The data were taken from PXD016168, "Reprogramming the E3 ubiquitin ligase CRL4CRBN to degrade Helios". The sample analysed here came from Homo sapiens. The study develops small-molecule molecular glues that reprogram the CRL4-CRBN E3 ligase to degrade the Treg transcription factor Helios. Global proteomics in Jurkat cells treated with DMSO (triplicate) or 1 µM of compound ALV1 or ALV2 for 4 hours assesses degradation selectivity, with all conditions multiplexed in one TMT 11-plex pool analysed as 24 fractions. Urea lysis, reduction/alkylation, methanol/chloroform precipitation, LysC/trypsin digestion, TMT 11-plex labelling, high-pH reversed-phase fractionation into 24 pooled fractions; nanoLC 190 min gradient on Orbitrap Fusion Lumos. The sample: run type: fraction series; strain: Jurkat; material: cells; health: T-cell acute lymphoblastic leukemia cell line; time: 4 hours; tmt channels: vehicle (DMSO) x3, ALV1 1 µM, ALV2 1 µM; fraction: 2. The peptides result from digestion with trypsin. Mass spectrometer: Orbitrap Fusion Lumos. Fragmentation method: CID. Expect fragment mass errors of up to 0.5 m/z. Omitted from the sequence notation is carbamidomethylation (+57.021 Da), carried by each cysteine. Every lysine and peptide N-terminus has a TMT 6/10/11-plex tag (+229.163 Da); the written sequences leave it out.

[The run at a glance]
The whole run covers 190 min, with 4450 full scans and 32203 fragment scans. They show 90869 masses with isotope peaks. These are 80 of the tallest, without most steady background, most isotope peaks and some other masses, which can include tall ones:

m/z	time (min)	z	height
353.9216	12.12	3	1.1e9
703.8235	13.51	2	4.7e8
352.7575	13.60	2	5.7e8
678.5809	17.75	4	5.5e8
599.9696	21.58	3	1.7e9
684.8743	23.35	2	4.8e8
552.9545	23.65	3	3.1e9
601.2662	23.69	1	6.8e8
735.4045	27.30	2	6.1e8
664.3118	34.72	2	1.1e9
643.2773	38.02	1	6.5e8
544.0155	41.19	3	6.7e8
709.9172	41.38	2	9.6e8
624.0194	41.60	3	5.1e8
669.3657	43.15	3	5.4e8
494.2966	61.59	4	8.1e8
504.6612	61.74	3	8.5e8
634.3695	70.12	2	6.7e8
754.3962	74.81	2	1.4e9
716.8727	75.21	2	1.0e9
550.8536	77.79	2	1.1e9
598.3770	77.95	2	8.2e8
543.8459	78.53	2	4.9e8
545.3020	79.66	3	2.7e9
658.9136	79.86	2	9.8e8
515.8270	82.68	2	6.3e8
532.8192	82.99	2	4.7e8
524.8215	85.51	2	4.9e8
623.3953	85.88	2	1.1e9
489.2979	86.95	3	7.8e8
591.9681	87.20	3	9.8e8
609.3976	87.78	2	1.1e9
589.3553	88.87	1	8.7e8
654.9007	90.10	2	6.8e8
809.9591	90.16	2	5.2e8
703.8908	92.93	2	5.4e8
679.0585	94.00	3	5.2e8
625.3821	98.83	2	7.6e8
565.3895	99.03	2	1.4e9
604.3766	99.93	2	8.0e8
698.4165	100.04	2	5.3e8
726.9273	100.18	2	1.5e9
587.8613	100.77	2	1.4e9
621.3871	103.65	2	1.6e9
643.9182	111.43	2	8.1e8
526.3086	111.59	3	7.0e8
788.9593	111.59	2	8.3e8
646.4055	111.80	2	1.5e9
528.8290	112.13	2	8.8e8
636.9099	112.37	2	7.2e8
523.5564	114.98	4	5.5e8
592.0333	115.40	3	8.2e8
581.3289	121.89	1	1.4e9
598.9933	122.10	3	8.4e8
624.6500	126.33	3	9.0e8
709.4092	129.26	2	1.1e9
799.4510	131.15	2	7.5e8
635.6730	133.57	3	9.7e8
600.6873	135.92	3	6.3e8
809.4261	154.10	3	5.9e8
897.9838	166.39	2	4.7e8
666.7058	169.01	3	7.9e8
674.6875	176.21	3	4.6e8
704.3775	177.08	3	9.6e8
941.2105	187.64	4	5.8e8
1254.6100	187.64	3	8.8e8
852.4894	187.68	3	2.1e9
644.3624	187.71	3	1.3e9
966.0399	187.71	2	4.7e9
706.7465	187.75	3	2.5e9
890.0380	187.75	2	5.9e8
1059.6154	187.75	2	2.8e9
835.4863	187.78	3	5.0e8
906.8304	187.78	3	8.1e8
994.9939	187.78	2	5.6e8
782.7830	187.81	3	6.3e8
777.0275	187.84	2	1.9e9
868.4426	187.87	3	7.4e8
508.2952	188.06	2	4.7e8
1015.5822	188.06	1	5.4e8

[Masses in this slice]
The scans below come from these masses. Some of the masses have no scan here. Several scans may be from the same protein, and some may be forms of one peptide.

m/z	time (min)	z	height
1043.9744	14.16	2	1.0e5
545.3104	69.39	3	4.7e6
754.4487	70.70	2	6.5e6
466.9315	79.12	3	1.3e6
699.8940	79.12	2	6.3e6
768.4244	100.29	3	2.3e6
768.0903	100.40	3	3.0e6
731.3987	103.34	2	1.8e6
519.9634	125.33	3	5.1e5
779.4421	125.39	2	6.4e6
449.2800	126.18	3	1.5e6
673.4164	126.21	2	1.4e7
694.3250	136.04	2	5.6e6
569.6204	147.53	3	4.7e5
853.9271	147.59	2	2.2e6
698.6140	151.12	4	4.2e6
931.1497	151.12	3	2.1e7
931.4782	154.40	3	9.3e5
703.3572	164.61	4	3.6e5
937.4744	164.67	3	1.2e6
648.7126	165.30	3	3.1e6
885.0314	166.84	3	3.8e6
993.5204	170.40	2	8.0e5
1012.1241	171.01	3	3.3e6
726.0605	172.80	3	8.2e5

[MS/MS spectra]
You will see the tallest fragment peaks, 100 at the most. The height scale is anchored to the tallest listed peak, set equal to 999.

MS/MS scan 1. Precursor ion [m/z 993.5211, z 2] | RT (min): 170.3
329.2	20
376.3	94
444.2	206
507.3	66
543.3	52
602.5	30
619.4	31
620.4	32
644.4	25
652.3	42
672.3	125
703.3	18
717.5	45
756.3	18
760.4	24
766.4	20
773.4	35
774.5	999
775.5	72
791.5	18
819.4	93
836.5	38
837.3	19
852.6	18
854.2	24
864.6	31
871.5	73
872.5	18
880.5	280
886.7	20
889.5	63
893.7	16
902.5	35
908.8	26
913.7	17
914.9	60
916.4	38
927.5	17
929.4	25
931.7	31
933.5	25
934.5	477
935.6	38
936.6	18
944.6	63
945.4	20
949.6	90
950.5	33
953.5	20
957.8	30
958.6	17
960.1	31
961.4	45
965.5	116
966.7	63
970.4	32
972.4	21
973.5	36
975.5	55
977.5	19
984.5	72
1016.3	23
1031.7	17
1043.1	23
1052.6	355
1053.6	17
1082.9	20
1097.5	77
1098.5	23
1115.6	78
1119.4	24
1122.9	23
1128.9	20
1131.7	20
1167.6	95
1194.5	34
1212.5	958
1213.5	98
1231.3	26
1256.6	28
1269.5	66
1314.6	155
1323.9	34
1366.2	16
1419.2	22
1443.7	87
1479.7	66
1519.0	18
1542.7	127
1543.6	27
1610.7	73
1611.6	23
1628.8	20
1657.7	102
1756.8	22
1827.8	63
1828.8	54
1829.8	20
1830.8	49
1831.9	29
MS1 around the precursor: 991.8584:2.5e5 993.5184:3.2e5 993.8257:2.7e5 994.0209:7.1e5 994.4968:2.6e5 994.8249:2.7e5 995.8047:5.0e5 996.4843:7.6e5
Suggested sequence: VDVEFDYDGPLMK
Probability correct: 99%
Source protein: 4-aminobutyrate aminotransferase, mitochondrial (ABAT, P80404)
Identified fragments: b1 at 329.2; y1 at 376.3; b2 at 444.2; y2 at 507.3; b3 at 543.3; y3 at 620.4; a4 at 644.4; b4 at 672.3; y4 at 717.5; y5 at 774.5; y5 isotope at 775.5; b5 at 819.4; y6-H2O at 871.5; y6 at 889.5; b6-H2O at 916.4; b6 at 934.5; b6 isotope at 935.6; parent-H2O++ at 984.5; y7 at 1052.6; y7 isotope at 1053.6; b7 at 1097.5; b7 isotope at 1098.5; y8 at 1167.6; b8-H2O at 1194.5; b8 at 1212.5; b8 isotope at 1213.5; b9 at 1269.5; y9 at 1314.6; y10 at 1443.7; b11 at 1479.7; y11 at 1542.7; y11 isotope at 1543.6; b12 at 1610.7; b12 isotope at 1611.6; y12 at 1657.7

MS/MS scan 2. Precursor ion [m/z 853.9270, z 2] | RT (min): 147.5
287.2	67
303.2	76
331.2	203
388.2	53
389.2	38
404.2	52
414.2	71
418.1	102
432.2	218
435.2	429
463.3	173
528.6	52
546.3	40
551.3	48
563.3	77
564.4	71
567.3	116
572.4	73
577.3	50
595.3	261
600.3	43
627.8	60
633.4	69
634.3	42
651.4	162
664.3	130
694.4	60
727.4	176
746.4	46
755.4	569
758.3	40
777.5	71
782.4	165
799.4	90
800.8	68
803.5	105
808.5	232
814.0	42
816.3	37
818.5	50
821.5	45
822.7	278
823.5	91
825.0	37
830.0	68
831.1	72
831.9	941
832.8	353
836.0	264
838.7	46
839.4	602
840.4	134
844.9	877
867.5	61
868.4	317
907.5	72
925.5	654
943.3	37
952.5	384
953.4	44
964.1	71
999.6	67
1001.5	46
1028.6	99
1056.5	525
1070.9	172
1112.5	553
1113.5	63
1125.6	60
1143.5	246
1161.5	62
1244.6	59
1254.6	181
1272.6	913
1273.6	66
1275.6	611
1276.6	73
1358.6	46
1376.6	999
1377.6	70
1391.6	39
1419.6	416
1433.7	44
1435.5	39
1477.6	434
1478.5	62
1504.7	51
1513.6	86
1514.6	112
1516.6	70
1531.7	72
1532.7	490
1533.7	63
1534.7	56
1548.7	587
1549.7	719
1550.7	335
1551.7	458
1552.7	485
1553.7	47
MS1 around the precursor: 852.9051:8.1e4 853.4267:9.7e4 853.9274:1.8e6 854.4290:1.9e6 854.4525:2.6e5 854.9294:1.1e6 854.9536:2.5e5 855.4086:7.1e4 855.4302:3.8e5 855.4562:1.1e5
Suggested sequence: TTYCLGMSEFLR
Probability correct: 99%
Source protein: GPN-loop GTPase 2 (GPN2, Q9H9Y4)
Identified fragments: a1 at 303.2; b1 at 331.2; a2 at 404.2; b2-H2O at 414.2; b2 at 432.2; y3 at 435.2; y4-H2O at 546.3; y4 at 564.4; a3 at 567.3; b3-H2O at 577.3; b3 at 595.3; y5-H2O at 633.4; y5 at 651.4; a4 at 727.4; b4 at 755.4; y6 at 782.4; y7 at 839.4; parent-H2O++ at 844.9; b5 at 868.4; b6-H2O at 907.5; b6 at 925.5; y8 at 952.5; y8 isotope at 953.4; a7 at 1028.6; b7 at 1056.5; y9 at 1112.5; y9 isotope at 1113.5; b8-H2O at 1125.6; b8 at 1143.5; a9 at 1244.6; b9-H2O at 1254.6; b9 at 1272.6; b9 isotope at 1273.6; y10 at 1275.6; y10 isotope at 1276.6; y11-H2O at 1358.6; y11 at 1376.6; y11 isotope at 1377.6; a10 at 1391.6; b10 at 1419.6; a11 at 1504.7; b11-H2O at 1514.6; b11 at 1532.7; b11 isotope at 1533.7

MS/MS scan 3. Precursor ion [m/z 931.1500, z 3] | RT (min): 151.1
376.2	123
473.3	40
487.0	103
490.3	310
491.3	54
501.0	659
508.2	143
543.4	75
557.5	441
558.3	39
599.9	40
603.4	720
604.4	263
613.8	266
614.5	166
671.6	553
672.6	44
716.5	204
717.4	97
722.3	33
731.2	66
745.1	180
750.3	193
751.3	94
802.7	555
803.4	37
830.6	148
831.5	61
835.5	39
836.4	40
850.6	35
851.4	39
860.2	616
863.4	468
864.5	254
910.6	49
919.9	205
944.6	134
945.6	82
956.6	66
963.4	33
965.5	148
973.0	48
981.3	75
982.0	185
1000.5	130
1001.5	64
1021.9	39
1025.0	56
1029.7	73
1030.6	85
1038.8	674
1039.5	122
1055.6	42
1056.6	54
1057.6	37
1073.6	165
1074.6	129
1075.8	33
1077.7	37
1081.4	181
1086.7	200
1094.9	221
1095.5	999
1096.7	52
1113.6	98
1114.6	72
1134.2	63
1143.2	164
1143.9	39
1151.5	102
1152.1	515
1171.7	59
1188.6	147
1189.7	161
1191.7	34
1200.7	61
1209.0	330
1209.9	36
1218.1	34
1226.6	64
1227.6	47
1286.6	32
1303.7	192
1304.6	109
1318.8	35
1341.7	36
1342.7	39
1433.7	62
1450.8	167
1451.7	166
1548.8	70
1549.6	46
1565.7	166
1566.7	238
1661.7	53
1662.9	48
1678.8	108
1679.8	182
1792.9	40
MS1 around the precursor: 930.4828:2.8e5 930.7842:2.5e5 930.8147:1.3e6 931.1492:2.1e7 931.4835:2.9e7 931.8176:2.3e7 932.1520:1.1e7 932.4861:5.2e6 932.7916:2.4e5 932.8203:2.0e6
Suggested sequence: YDNQIHIIDFDDENNIINK
Probability correct: 99%
Source protein: EARP and GARP complex-interacting protein 1 (EIPR1, Q53HC9)
Identified fragments: y1 at 376.2; y2 at 490.3; y2 isotope at 491.3; b6++ at 501.0; b2 at 508.2; b7++ at 557.5; y3 at 603.4; y3 isotope at 604.4; b8++ at 613.8; b9++ at 671.6; y4 at 716.5; y4 isotope at 717.4; a4 at 722.3; b10++ at 745.1; b4 at 750.3; b4 isotope at 751.3; b11++ at 802.7; y5 at 830.6; y5 isotope at 831.5; b12++ at 860.2; b5 at 863.4; b5 isotope at 864.5; y6 at 944.6; y6 isotope at 945.6; y14++ at 965.5; b14++ at 981.3; b6 at 1000.5; b6 isotope at 1001.5; b15++ at 1038.8; y7-H2O at 1055.6; y7-NH3 at 1056.6; y7-NH3 isotope at 1057.6; y7 at 1073.6; y7 isotope at 1074.6; b16++ at 1094.9; b7 at 1113.6; b7 isotope at 1114.6; b17++ at 1151.5; y8-NH3 at 1171.7; y8 at 1188.6; b18++ at 1209.0; b8 at 1226.6; b8 isotope at 1227.6; y9-NH3 at 1286.6; y9 at 1303.7; y9 isotope at 1304.6; b9 at 1341.7; y10-NH3 at 1433.7; y10 at 1450.8; y10 isotope at 1451.7; y11-NH3 at 1548.8; y11-NH3 isotope at 1549.6; y11 at 1565.7; y12 at 1678.8

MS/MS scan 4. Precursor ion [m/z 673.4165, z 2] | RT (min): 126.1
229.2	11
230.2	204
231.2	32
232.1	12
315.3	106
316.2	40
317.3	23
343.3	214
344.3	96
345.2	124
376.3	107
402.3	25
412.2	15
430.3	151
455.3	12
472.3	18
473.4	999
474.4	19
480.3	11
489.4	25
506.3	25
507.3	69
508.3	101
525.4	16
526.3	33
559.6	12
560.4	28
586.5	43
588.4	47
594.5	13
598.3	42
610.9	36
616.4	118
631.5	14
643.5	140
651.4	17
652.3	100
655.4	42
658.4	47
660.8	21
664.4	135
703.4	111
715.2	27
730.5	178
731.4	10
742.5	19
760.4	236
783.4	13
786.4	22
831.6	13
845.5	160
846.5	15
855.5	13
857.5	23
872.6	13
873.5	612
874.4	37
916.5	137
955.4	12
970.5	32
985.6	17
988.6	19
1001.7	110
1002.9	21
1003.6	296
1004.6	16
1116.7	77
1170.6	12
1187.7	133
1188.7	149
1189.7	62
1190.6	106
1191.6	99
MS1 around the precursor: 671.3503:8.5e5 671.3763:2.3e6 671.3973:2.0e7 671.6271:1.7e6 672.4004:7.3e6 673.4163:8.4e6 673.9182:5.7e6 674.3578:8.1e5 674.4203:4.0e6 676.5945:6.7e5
Suggested sequence: LSWSGIPK
Probability correct: 90%
Identified fragments: a1 at 315.3; b1 at 343.3; y1 at 376.3; a2 at 402.3; b2 at 430.3; y2 at 473.4; y2 isotope at 474.4; y3 at 586.5; a3 at 588.4; b3-H2O at 598.3; b3 at 616.4; y4 at 643.5; parent-H2O++ at 664.4; b4 at 703.4; y5 at 730.5; y5 isotope at 731.4; b5 at 760.4; a6 at 845.5; b6 at 873.5; b6 isotope at 874.4; y6 at 916.5; b7 at 970.5; y7 at 1003.6; y7 isotope at 1004.6

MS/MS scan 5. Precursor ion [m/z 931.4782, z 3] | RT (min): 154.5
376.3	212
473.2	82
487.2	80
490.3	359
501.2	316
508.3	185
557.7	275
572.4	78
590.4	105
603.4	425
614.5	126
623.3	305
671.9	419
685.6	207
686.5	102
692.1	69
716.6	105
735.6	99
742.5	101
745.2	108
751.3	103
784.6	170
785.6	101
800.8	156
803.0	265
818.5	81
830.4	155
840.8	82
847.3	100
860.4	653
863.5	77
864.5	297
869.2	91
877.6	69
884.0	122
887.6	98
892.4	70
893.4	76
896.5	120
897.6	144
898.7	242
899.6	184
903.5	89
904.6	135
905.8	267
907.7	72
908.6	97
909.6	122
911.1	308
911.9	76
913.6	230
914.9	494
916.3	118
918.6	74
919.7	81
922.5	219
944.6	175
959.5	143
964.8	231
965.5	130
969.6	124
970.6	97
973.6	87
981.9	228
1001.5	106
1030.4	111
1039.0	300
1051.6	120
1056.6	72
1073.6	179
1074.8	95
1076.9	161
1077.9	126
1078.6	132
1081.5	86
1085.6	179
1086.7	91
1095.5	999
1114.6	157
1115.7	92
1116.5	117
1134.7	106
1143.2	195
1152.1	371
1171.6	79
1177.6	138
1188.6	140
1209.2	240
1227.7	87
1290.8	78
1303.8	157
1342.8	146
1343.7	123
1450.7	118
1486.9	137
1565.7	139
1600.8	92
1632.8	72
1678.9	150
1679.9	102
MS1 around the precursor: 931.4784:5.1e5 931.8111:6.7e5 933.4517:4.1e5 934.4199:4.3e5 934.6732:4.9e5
Relative to scan 3, this peptide measures about 0.98 Da heavier. Shared peaks include that scan's y6, y7, y8, y9, y10, y11, y12 and y14++.
Suggested sequence: YDN(deam)QIHIIDFDDENNIINK
Probability correct: 98%
Source protein: EARP and GARP complex-interacting protein 1 (EIPR1, Q53HC9)
Identified fragments: y1 at 376.3; y2 at 490.3; b6++ at 501.2; b2 at 508.3; y3 at 603.4; b8++ at 614.5; b3 at 623.3; b9++ at 671.9; y4 at 716.6; b11++ at 803.0; y5 at 830.4; b12++ at 860.4; b5 at 864.5; y13++ at 896.5; y6 at 944.6; y14++ at 965.5; b14++ at 981.9; b6 at 1001.5; b15++ at 1039.0; y7-NH3 at 1056.6; y7 at 1073.6; y7 isotope at 1074.8; y16++ at 1085.6; b16++ at 1095.5; b7 at 1114.6; b7 isotope at 1115.7; y17++ or b17-H2O++ at 1143.2; b17++ at 1152.1; y8-NH3 at 1171.6; y8 at 1188.6; b18++ at 1209.2; b8 at 1227.7; y9 at 1303.8; b9 at 1342.8; b9 isotope at 1343.7; y10 at 1450.7; y11 at 1565.7; y12 at 1678.9; y12 isotope at 1679.9

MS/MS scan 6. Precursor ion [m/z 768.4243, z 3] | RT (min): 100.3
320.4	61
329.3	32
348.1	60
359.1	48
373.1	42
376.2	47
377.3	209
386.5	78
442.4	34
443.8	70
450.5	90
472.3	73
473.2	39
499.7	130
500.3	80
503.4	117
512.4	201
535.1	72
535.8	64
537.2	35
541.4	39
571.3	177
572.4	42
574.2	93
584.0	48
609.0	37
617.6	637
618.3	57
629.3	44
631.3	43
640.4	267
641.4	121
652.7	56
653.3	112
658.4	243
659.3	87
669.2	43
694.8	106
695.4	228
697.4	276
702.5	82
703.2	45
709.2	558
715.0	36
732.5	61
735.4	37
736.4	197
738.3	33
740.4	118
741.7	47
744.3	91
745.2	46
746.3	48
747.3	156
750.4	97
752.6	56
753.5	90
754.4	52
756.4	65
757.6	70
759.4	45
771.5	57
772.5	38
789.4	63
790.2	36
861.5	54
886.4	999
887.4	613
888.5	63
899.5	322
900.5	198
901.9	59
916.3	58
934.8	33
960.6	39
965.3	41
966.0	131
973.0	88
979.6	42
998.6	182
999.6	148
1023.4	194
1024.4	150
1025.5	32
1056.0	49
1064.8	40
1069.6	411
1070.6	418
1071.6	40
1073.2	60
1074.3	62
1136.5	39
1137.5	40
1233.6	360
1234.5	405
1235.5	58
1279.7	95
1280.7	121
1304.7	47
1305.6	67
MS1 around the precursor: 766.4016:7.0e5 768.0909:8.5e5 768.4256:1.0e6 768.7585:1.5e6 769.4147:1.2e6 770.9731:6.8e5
Suggested sequence: EIVSLQVAPLHPCQQPTR picked at isotope +1
Probability correct: 99%
Source protein: F-box only protein 41 (FBXO41, Q8TF61)
Identified fragments: b1 at 359.1; y3 at 373.1; b6++ at 450.5; b2 at 472.3; y8++ at 512.4; b3 at 571.3; b3 isotope at 572.4; y10++ at 617.6; y5 at 629.3; b10++ or b4-H2O at 640.4; y11++ at 653.3; b4 at 658.4; b4 isotope at 659.3; y12++ at 702.5; b11++ at 709.2; b5-H2O at 753.5; b5-H2O isotope at 754.4; b5 at 771.5; y6 at 789.4; y6 isotope at 790.2; y7 at 886.4; y7 isotope at 887.4; b6 at 899.5; b6 isotope at 900.5; b15++ at 966.0; y17++ at 973.0; b7 at 998.6; y8 at 1023.4; y8 isotope at 1024.4; b8 at 1069.6; y9 at 1136.5; y10 at 1233.6; b10 at 1279.7; y11 at 1304.7

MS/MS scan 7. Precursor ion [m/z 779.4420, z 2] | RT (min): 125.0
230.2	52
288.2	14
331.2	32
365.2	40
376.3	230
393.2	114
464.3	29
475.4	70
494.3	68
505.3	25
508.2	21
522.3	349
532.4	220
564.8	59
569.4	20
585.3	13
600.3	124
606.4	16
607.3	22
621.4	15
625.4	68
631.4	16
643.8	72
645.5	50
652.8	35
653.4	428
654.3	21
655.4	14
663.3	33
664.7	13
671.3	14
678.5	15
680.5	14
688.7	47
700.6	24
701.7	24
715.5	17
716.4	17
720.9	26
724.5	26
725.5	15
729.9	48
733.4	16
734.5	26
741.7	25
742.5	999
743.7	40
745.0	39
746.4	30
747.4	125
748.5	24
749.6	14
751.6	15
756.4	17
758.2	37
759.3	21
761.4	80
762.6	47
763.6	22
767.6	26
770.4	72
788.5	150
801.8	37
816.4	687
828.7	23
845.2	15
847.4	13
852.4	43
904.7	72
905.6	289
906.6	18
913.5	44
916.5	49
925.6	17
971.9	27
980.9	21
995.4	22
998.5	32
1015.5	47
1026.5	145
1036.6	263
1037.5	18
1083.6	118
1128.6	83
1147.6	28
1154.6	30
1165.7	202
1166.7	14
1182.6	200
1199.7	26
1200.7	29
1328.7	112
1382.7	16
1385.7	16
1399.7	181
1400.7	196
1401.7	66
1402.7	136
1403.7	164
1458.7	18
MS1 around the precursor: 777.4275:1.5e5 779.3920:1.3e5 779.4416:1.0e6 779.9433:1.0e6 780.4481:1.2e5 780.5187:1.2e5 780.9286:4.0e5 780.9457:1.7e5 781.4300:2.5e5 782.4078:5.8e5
Suggested sequence: YEMYPLGVK
Probability correct: 99%
Source protein: D-beta-hydroxybutyrate dehydrogenase, mitochondrial (BDH1, Q02338)
Identified fragments: a1 at 365.2; y1 at 376.3; b1 at 393.2; y2 at 475.4; a2 at 494.3; b2 at 522.3; y3 at 532.4; a3 at 625.4; y4 at 645.5; b3 at 653.4; b3 isotope at 654.3; y5-H2O at 724.5; y5 at 742.5; y5 isotope at 743.7; parent-H2O++ at 770.4; a4 at 788.5; b4 at 816.4; y6 at 905.6; y6 isotope at 906.6; b5 at 913.5; a6 at 998.5; b6 at 1026.5; y7 at 1036.6; y7 isotope at 1037.5; b7 at 1083.6; y8-H2O at 1147.6; a8 at 1154.6; y8 at 1165.7; y8 isotope at 1166.7; b8 at 1182.6

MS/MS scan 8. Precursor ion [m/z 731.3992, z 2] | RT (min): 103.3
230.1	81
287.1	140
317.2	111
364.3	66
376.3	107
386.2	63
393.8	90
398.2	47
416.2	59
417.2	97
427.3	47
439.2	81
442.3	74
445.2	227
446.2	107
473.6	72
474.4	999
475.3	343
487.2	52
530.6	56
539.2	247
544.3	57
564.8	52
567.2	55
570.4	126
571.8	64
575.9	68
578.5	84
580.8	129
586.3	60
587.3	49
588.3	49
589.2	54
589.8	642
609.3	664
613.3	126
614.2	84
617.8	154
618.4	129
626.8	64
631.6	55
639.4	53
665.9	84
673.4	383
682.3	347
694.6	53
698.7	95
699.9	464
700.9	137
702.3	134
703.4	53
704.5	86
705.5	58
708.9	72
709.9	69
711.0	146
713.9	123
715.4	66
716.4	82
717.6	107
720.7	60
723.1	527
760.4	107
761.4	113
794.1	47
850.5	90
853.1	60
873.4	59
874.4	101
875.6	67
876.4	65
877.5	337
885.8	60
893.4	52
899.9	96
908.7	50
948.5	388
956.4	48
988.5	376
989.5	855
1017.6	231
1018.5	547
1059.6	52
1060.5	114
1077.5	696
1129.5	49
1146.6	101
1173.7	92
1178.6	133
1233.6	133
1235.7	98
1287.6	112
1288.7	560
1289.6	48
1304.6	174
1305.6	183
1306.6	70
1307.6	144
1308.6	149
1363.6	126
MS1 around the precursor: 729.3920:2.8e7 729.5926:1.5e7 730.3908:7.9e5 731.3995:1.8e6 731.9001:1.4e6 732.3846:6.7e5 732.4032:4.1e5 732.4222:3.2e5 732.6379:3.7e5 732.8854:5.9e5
Suggested sequence: SQPAFLDAIDR
Probability correct: 99%
Source protein: Cyclic AMP-dependent transcription factor ATF-6 beta (ATF6B, Q99941)
Identified fragments: b1 at 317.2; y3-NH3 at 386.2; a2 at 417.2; b2-H2O at 427.3; b2 at 445.2; y4 at 474.4; y4 isotope at 475.3; b4 at 613.3; y6 at 702.3; y6 isotope at 703.4; b5 at 760.4; b6 at 873.4; b7 at 988.5; y9 at 1017.6; b8 at 1059.6; b10 at 1287.6

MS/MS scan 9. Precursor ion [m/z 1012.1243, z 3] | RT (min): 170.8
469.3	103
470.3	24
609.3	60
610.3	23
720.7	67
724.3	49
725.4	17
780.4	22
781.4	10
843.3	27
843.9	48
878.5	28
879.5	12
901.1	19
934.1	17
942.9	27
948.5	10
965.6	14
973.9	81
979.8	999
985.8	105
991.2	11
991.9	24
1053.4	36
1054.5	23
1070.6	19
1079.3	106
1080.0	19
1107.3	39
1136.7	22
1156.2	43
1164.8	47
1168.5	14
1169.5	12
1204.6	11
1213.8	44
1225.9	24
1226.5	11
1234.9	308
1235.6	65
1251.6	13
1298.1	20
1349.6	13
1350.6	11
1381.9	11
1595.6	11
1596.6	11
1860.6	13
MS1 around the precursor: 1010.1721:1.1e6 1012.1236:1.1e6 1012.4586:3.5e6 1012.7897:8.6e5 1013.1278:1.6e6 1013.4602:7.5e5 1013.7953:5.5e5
Suggested sequence: LGS(ph)PVDNLEDMDRDDLTDDSVFTR
Probability correct: 95%
Source protein: Zinc finger protein 318 (ZNF318, Q5VUA4)
Identified fragments: b3-H3PO4 at 469.3; b3-H3PO4 isotope at 470.3; y5 at 609.3; y5 isotope at 610.3; y12++ at 720.7; y6 at 724.3; y6 isotope at 725.4; b6-H3PO4 at 780.4; b6-H3PO4 isotope at 781.4; y14++ at 843.3; b6 at 878.5; b6 isotope at 879.5; b15-H3PO4++ at 942.9; parent-H3PO4+++ at 979.8; b15++ at 991.9; y9 at 1053.4; y9 isotope at 1054.5; y18++ at 1079.3; b18-H3PO4++ at 1107.3; b18++ at 1156.2; b19-H3PO4++ at 1164.8; y10 at 1168.5; y10 isotope at 1169.5; b19++ at 1213.8; y21++ at 1234.9; b10-H3PO4 at 1251.6; b10 at 1349.6; b10 isotope at 1350.6

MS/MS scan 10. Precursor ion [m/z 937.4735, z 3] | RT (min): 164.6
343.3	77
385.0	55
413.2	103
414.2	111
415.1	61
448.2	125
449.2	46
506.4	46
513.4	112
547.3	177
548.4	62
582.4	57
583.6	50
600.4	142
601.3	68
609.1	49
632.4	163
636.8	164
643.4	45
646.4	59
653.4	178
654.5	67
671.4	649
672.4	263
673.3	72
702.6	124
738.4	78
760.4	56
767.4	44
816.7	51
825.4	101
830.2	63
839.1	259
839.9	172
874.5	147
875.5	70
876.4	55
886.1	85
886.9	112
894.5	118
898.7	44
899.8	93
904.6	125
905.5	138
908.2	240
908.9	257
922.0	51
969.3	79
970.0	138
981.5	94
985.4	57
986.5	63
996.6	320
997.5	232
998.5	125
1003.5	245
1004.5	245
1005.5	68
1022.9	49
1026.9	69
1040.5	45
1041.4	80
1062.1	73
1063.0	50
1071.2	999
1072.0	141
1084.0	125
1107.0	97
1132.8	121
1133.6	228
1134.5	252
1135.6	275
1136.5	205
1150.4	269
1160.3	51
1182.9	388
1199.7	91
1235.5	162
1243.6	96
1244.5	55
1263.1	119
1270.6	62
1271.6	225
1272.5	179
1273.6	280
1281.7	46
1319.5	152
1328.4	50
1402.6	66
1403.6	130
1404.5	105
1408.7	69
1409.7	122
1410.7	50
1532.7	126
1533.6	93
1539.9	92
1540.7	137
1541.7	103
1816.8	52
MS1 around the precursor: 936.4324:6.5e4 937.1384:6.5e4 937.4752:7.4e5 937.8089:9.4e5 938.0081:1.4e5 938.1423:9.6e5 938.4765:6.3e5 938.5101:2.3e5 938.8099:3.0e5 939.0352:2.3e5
Suggested sequence: LAVSAPPMPSVEMHMENNVVCIR
Probability correct: 99%
Source protein: mRNA (2'-O-methyladenosine-N(6)-)-methyltransferase (PCIF1, Q9H4Z3)
Identified fragments: b1 at 343.3; b2 at 414.2; y3 at 448.2; y3 isotope at 449.2; b3 at 513.4; y4 at 547.3; y4 isotope at 548.4; b4-H2O at 582.4; b4 at 600.4; b4 isotope at 601.3; y5 at 646.4; b5-H2O at 653.4; b5-H2O isotope at 654.5; b5 at 671.4; b5 isotope at 672.4; y6 at 760.4; b14++ at 839.1; y7 at 874.5; y7 isotope at 875.5; b15++ at 904.6; y15++ at 908.2; y8-H2O at 985.4; y8-NH3 at 986.5; b8 at 996.6; b8 isotope at 997.5; y8 at 1003.5; b19++ at 1132.8; y9 at 1134.5; y10 at 1271.6; y10 isotope at 1272.5; y11 at 1402.6; b12 at 1408.7; b13 at 1539.9

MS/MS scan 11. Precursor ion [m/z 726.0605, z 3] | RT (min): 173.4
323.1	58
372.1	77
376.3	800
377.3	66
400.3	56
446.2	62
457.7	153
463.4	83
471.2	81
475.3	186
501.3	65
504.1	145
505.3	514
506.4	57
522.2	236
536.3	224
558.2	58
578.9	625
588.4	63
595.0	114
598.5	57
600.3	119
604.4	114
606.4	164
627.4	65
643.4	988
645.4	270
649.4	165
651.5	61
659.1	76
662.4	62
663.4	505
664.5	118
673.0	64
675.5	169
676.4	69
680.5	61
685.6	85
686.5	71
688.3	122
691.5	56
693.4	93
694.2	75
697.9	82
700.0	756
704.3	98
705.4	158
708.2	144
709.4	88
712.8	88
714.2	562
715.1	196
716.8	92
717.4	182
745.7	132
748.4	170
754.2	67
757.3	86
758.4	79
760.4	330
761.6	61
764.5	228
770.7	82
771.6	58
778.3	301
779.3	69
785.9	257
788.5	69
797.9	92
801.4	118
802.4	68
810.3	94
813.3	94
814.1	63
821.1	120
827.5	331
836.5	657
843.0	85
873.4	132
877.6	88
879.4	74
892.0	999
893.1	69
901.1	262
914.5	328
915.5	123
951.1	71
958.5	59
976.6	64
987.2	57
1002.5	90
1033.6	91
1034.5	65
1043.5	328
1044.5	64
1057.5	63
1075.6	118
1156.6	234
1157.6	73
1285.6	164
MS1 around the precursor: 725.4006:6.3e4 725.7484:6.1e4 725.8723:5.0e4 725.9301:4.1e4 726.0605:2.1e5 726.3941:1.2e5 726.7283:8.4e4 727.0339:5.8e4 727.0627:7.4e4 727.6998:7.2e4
Suggested sequence: EAEELIEIEIDGTEK
Probability correct: 99%
Source protein: GA-binding protein alpha chain (GABPA, Q06546)
Identified fragments: y1 at 376.3; y1 isotope at 377.3; y6++ at 446.2; y2 at 505.3; y2 isotope at 506.4; b7++ at 522.2; b8++ at 578.9; y3-H2O at 588.4; y3 at 606.4; b9++ at 643.4; y4-H2O at 645.4; y4 at 663.4; y4 isotope at 664.5; b4 at 688.3; b10++ at 700.0; b11-H2O++ at 748.4; b11++ at 757.3; y5-H2O at 760.4; y5-H2O isotope at 761.6; y5 at 778.3; y5 isotope at 779.3; b12++ at 785.9; b5 at 801.4; b5 isotope at 802.4; b13-H2O++ at 827.5; b13++ at 836.5; y6-H2O at 873.4; b14-H2O++ at 892.0; b6 at 914.5; b6 isotope at 915.5; y7-H2O at 1002.5; b7 at 1043.5; b7 isotope at 1044.5; b8 at 1156.6; b8 isotope at 1157.6; b9 at 1285.6

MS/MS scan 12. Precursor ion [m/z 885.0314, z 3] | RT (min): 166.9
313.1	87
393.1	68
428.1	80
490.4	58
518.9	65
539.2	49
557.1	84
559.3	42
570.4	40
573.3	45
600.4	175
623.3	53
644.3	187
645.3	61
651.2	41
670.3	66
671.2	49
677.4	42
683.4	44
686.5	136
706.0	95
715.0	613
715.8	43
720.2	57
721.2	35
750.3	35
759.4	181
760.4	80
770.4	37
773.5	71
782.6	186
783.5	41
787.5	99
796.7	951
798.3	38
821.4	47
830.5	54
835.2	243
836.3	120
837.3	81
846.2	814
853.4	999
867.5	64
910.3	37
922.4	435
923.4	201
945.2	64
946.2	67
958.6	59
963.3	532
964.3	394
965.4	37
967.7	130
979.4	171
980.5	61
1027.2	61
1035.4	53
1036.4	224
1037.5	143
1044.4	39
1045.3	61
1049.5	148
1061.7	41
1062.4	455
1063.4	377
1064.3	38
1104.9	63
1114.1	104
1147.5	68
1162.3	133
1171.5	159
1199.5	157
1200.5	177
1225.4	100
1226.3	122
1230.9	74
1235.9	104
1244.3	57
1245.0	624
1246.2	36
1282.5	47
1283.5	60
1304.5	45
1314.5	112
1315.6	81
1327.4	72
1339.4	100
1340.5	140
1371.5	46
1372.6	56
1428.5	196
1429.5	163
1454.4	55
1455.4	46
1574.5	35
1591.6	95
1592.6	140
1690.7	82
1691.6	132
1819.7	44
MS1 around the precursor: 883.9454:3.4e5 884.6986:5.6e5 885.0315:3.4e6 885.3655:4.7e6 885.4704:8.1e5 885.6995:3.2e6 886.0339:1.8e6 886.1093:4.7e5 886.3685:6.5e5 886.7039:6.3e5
Suggested sequence: DDLADYGGYDGGYVQDYEDFM(ox)
Probability correct: 99%
Source protein: Eukaryotic translation initiation factor 3 subunit J (EIF3J, O75822)
Identified fragments: y2 at 313.1; y3 at 428.1; y4-H2O at 539.2; y4 at 557.1; b3 at 573.3; b9++ at 600.4; b4 at 644.3; b4 isotope at 645.3; b11-H2O++ at 677.4; b11++ at 686.5; b12-H2O++ at 706.0; b12++ at 715.0; y5 at 720.2; y5 isotope at 721.2; b5 at 759.4; b5 isotope at 760.4; b13-H2O++ at 787.5; b13++ at 796.7; y6 at 835.2; y6 isotope at 836.3; b14++ at 846.2; b6 at 922.4; b6 isotope at 923.4; y7-H2O at 945.2; y7-NH3 at 946.2; y7 at 963.3; y7 isotope at 964.3; b16++ at 967.7; b7 at 979.4; b7 isotope at 980.5; b8 at 1036.4; b8 isotope at 1037.5; y8-H2O at 1044.4; y8-NH3 at 1045.3; y8 at 1062.4; y8 isotope at 1063.4; a9 or b19++ at 1171.5; b9 at 1199.5; y9 at 1225.4; b20++ at 1245.0; y10 at 1282.5; b10 at 1314.5; b10 isotope at 1315.6; y11 at 1339.4; b11 at 1371.5; b12 at 1428.5; b12 isotope at 1429.5; y12 at 1454.4; y12 isotope at 1455.4; b13 at 1591.6; b14 at 1690.7

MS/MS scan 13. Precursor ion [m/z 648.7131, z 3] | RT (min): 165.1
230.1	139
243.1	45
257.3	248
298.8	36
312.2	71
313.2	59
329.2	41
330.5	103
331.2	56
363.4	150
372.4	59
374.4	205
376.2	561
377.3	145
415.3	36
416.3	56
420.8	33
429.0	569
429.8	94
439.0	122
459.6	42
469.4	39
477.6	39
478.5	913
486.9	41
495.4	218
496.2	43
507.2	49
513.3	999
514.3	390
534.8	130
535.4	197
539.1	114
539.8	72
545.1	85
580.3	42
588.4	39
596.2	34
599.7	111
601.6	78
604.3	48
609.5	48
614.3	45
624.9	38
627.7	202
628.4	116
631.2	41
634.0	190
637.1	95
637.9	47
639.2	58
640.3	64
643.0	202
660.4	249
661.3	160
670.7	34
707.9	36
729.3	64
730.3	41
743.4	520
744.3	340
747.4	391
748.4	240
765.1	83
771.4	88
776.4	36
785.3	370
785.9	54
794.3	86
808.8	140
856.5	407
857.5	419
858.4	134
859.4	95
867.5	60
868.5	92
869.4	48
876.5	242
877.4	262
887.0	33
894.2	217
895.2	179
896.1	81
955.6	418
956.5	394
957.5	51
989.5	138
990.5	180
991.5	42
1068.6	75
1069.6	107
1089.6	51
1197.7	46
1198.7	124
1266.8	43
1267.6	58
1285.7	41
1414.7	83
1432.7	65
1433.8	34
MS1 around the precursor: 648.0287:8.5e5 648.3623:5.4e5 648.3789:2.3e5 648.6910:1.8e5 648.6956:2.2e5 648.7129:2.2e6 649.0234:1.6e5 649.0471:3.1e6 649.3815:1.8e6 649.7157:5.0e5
Suggested sequence: VSPTEIVLESFHK
Probability correct: 99%
Source protein: Protein NPAT (NPAT, Q14207)
Identified fragments: y2++ or b3++ at 257.3; b1 at 329.2; y4++ at 374.4; y1 at 376.2; y1 isotope at 377.3; b2 at 416.3; b6++ at 429.0; b7-H2O++ at 469.4; b7++ at 478.5; y6++ at 495.4; y2 or b3 at 513.3; b8++ at 534.8; y7++ at 545.1; b9++ at 599.7; y8++ at 601.6; b4 at 614.3; b10-H2O++ at 634.0; y3 at 660.4; y4-H2O at 729.3; b5 at 743.4; y4 at 747.4; y4 isotope at 748.4; y11++ at 765.1; b12++ at 785.3; y12++ at 808.8; b6 at 856.5; y5 at 876.5; b7 at 955.6; y6 at 989.5; b8 at 1068.6; b9 at 1197.7; b10-H2O at 1266.8

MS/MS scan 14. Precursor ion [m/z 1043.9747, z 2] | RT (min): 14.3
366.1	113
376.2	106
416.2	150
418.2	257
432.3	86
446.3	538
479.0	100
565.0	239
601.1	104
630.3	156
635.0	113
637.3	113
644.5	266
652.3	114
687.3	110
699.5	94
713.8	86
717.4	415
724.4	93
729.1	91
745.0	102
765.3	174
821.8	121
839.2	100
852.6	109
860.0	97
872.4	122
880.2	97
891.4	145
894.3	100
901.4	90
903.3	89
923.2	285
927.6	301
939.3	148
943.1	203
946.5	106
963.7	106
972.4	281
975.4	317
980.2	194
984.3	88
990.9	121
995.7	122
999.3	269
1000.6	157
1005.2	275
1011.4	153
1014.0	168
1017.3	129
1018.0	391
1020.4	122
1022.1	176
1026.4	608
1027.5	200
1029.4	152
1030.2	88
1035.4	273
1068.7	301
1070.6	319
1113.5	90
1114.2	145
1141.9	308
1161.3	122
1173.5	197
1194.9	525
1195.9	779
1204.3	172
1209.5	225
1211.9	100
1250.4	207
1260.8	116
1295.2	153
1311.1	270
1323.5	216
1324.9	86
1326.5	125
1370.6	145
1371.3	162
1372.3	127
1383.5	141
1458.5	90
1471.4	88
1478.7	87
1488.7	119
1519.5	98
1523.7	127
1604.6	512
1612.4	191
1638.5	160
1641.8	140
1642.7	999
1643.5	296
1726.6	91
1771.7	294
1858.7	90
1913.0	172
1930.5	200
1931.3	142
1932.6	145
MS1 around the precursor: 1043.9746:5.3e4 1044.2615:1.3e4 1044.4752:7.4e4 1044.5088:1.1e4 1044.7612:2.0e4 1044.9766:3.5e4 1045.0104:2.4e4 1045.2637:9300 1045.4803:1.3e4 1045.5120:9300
Suggested sequence: SEPSSPCSSSSLSSESSR
Probability correct: 99%
Source protein: Cyclic AMP-dependent transcription factor ATF-6 beta (ATF6B, Q99941)
Identified fragments: a2 at 418.2; b2 at 446.3; b4 at 630.3; y12++ at 637.3; y6 at 652.3; b5-H2O at 699.5; b5 at 717.4; y7 at 765.3; y8 at 852.6; y9 at 939.3; a7 at 946.5; y10 at 1026.4; y10 isotope at 1027.5; y11 at 1113.5; y13 at 1370.6; y16 at 1641.8; b17 at 1913.0

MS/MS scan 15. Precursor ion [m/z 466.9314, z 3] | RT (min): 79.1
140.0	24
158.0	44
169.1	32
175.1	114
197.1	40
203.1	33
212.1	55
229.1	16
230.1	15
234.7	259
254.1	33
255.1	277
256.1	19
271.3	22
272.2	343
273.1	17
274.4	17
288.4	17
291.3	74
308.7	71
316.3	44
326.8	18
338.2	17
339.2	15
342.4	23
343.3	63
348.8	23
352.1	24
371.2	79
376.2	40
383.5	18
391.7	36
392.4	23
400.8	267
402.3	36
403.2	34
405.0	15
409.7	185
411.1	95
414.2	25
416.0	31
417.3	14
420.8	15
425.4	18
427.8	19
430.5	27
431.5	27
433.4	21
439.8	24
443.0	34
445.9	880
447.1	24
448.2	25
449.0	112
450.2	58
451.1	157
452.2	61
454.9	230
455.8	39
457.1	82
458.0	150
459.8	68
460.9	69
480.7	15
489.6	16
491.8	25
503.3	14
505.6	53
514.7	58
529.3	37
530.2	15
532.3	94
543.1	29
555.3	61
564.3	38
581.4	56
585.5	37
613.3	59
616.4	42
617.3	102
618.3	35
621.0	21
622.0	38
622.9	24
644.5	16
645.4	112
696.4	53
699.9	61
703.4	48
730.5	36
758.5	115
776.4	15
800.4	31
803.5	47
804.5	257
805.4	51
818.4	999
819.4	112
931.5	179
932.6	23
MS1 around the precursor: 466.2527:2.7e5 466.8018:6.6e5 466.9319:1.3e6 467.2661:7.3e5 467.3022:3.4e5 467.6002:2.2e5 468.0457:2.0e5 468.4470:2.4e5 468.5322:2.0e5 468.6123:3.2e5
Suggested sequence: LADSSDLPVPR
Probability correct: 99%
Source protein: Protein NPAT (NPAT, Q14207)
Identified fragments: y1-NH3 at 158.0; y1 at 175.1; y4++ at 234.7; y2-H2O at 254.1; y2-NH3 at 255.1; y2 at 272.2; y5++ at 291.3; b1 at 343.3; y6++ at 348.8; y3 at 371.2; b6-H2O++ at 400.8; b6++ at 409.7; b2 at 414.2; b3 at 529.3; b3 isotope at 530.2; y5 at 581.4; b4 at 616.4; y6 at 696.4; b5 at 703.4; b6-H2O at 800.4; b6 at 818.4; b6 isotope at 819.4; b7 at 931.5; b7 isotope at 932.6

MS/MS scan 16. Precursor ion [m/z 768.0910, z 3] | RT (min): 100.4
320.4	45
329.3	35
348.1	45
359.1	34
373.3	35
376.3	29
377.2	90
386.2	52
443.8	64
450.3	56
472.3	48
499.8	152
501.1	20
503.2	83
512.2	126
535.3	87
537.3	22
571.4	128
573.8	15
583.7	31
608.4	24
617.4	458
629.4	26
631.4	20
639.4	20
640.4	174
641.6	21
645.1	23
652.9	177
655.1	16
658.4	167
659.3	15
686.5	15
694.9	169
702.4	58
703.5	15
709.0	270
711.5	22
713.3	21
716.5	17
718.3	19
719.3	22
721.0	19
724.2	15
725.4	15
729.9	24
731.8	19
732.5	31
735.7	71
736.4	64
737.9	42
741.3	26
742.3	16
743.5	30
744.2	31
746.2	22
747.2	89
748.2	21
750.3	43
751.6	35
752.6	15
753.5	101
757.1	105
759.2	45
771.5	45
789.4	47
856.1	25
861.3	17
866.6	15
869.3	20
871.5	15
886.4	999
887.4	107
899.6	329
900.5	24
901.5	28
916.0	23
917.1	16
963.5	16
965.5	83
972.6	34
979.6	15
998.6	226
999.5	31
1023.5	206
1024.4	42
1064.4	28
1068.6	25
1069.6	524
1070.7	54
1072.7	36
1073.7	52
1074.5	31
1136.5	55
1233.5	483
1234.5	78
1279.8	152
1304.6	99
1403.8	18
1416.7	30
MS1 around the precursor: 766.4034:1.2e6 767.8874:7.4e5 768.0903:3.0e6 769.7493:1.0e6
Suggested sequence: EIVSLQVAPLHPCQQPTR
Probability correct: 99%
Source protein: F-box only protein 41 (FBXO41, Q8TF61)
Identified fragments: b1 at 359.1; y3 at 373.3; b2 at 472.3; b7++ at 499.8; y8++ at 512.2; b8++ at 535.3; b3 at 571.4; y10++ at 617.4; y5 at 629.4; b4-H2O or b10++ at 640.4; y11++ at 652.9; b4 at 658.4; b4 isotope at 659.3; y12++ at 702.4; b11++ at 709.0; a5 at 743.5; b5-H2O at 753.5; b5 at 771.5; y6 at 789.4; y7 at 886.4; y7 isotope at 887.4; b6 at 899.6; b6 isotope at 900.5; b14++ at 901.5; y16++ at 916.0; b15++ at 965.5; y17++ at 972.6; b7 at 998.6; b7 isotope at 999.5; y8 at 1023.5; y8 isotope at 1024.4; b8 at 1069.6; b8 isotope at 1070.7; y9 at 1136.5; y10 at 1233.5; y10 isotope at 1234.5; b10 at 1279.8; y11 at 1304.6; y12 at 1403.8; b11 at 1416.7

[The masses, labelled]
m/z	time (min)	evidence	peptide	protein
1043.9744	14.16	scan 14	SEPSSPCSSSSLSSESSR	ATF6B
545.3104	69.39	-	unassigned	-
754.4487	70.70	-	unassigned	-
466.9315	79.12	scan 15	LADSSDLPVPR	NPAT
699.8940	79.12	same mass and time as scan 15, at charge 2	LADSSDLPVPR	NPAT
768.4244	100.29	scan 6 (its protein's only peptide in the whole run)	EIVSLQVAPLHPCQQPTR picked at isotope +1	FBXO41 (rests on one peptide)
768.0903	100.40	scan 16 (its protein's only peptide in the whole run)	EIVSLQVAPLHPCQQPTR	FBXO41 (rests on one peptide)
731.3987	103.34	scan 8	SQPAFLDAIDR	ATF6B
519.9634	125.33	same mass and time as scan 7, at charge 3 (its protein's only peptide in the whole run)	YEMYPLGVK	BDH1 (rests on one peptide)
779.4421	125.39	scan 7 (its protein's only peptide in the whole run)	YEMYPLGVK	BDH1 (rests on one peptide)
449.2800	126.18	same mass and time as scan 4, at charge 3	LSWSGIPK	-
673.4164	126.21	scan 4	LSWSGIPK	-
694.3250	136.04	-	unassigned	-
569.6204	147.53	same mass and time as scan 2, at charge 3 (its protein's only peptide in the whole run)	TTYCLGMSEFLR	GPN2 (rests on one peptide)
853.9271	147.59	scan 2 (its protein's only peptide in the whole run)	TTYCLGMSEFLR	GPN2 (rests on one peptide)
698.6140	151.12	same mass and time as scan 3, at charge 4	YDNQIHIIDFDDENNIINK	EIPR1
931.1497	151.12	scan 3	YDNQIHIIDFDDENNIINK	EIPR1
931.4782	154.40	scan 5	YDN(deam)QIHIIDFDDENNIINK	EIPR1
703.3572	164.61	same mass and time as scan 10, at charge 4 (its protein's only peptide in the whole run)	LAVSAPPMPSVEMHMENNVVCIR	PCIF1 (rests on one peptide)
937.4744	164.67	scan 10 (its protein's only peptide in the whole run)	LAVSAPPMPSVEMHMENNVVCIR	PCIF1 (rests on one peptide)
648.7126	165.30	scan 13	VSPTEIVLESFHK	NPAT
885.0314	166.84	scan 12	DDLADYGGYDGGYVQDYEDFM(ox)	EIF3J
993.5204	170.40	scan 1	VDVEFDYDGPLMK	ABAT
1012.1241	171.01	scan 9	LGS(ph)PVDNLEDMDRDDLTDDSVFTR	ZNF318
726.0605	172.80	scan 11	EAEELIEIEIDGTEK	GABPA

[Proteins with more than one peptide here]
- Scans 8 and 14: 2 peptides of Cyclic AMP-dependent transcription factor ATF-6 beta (ATF6B, Q99941). These scans cover residues 89-106 and 577-587 of its 703 residues.
- Scans 13 and 15: 2 peptides of Protein NPAT (NPAT, Q14207). These scans cover residues 1150-1162 and 1259-1269 of its 1427 residues.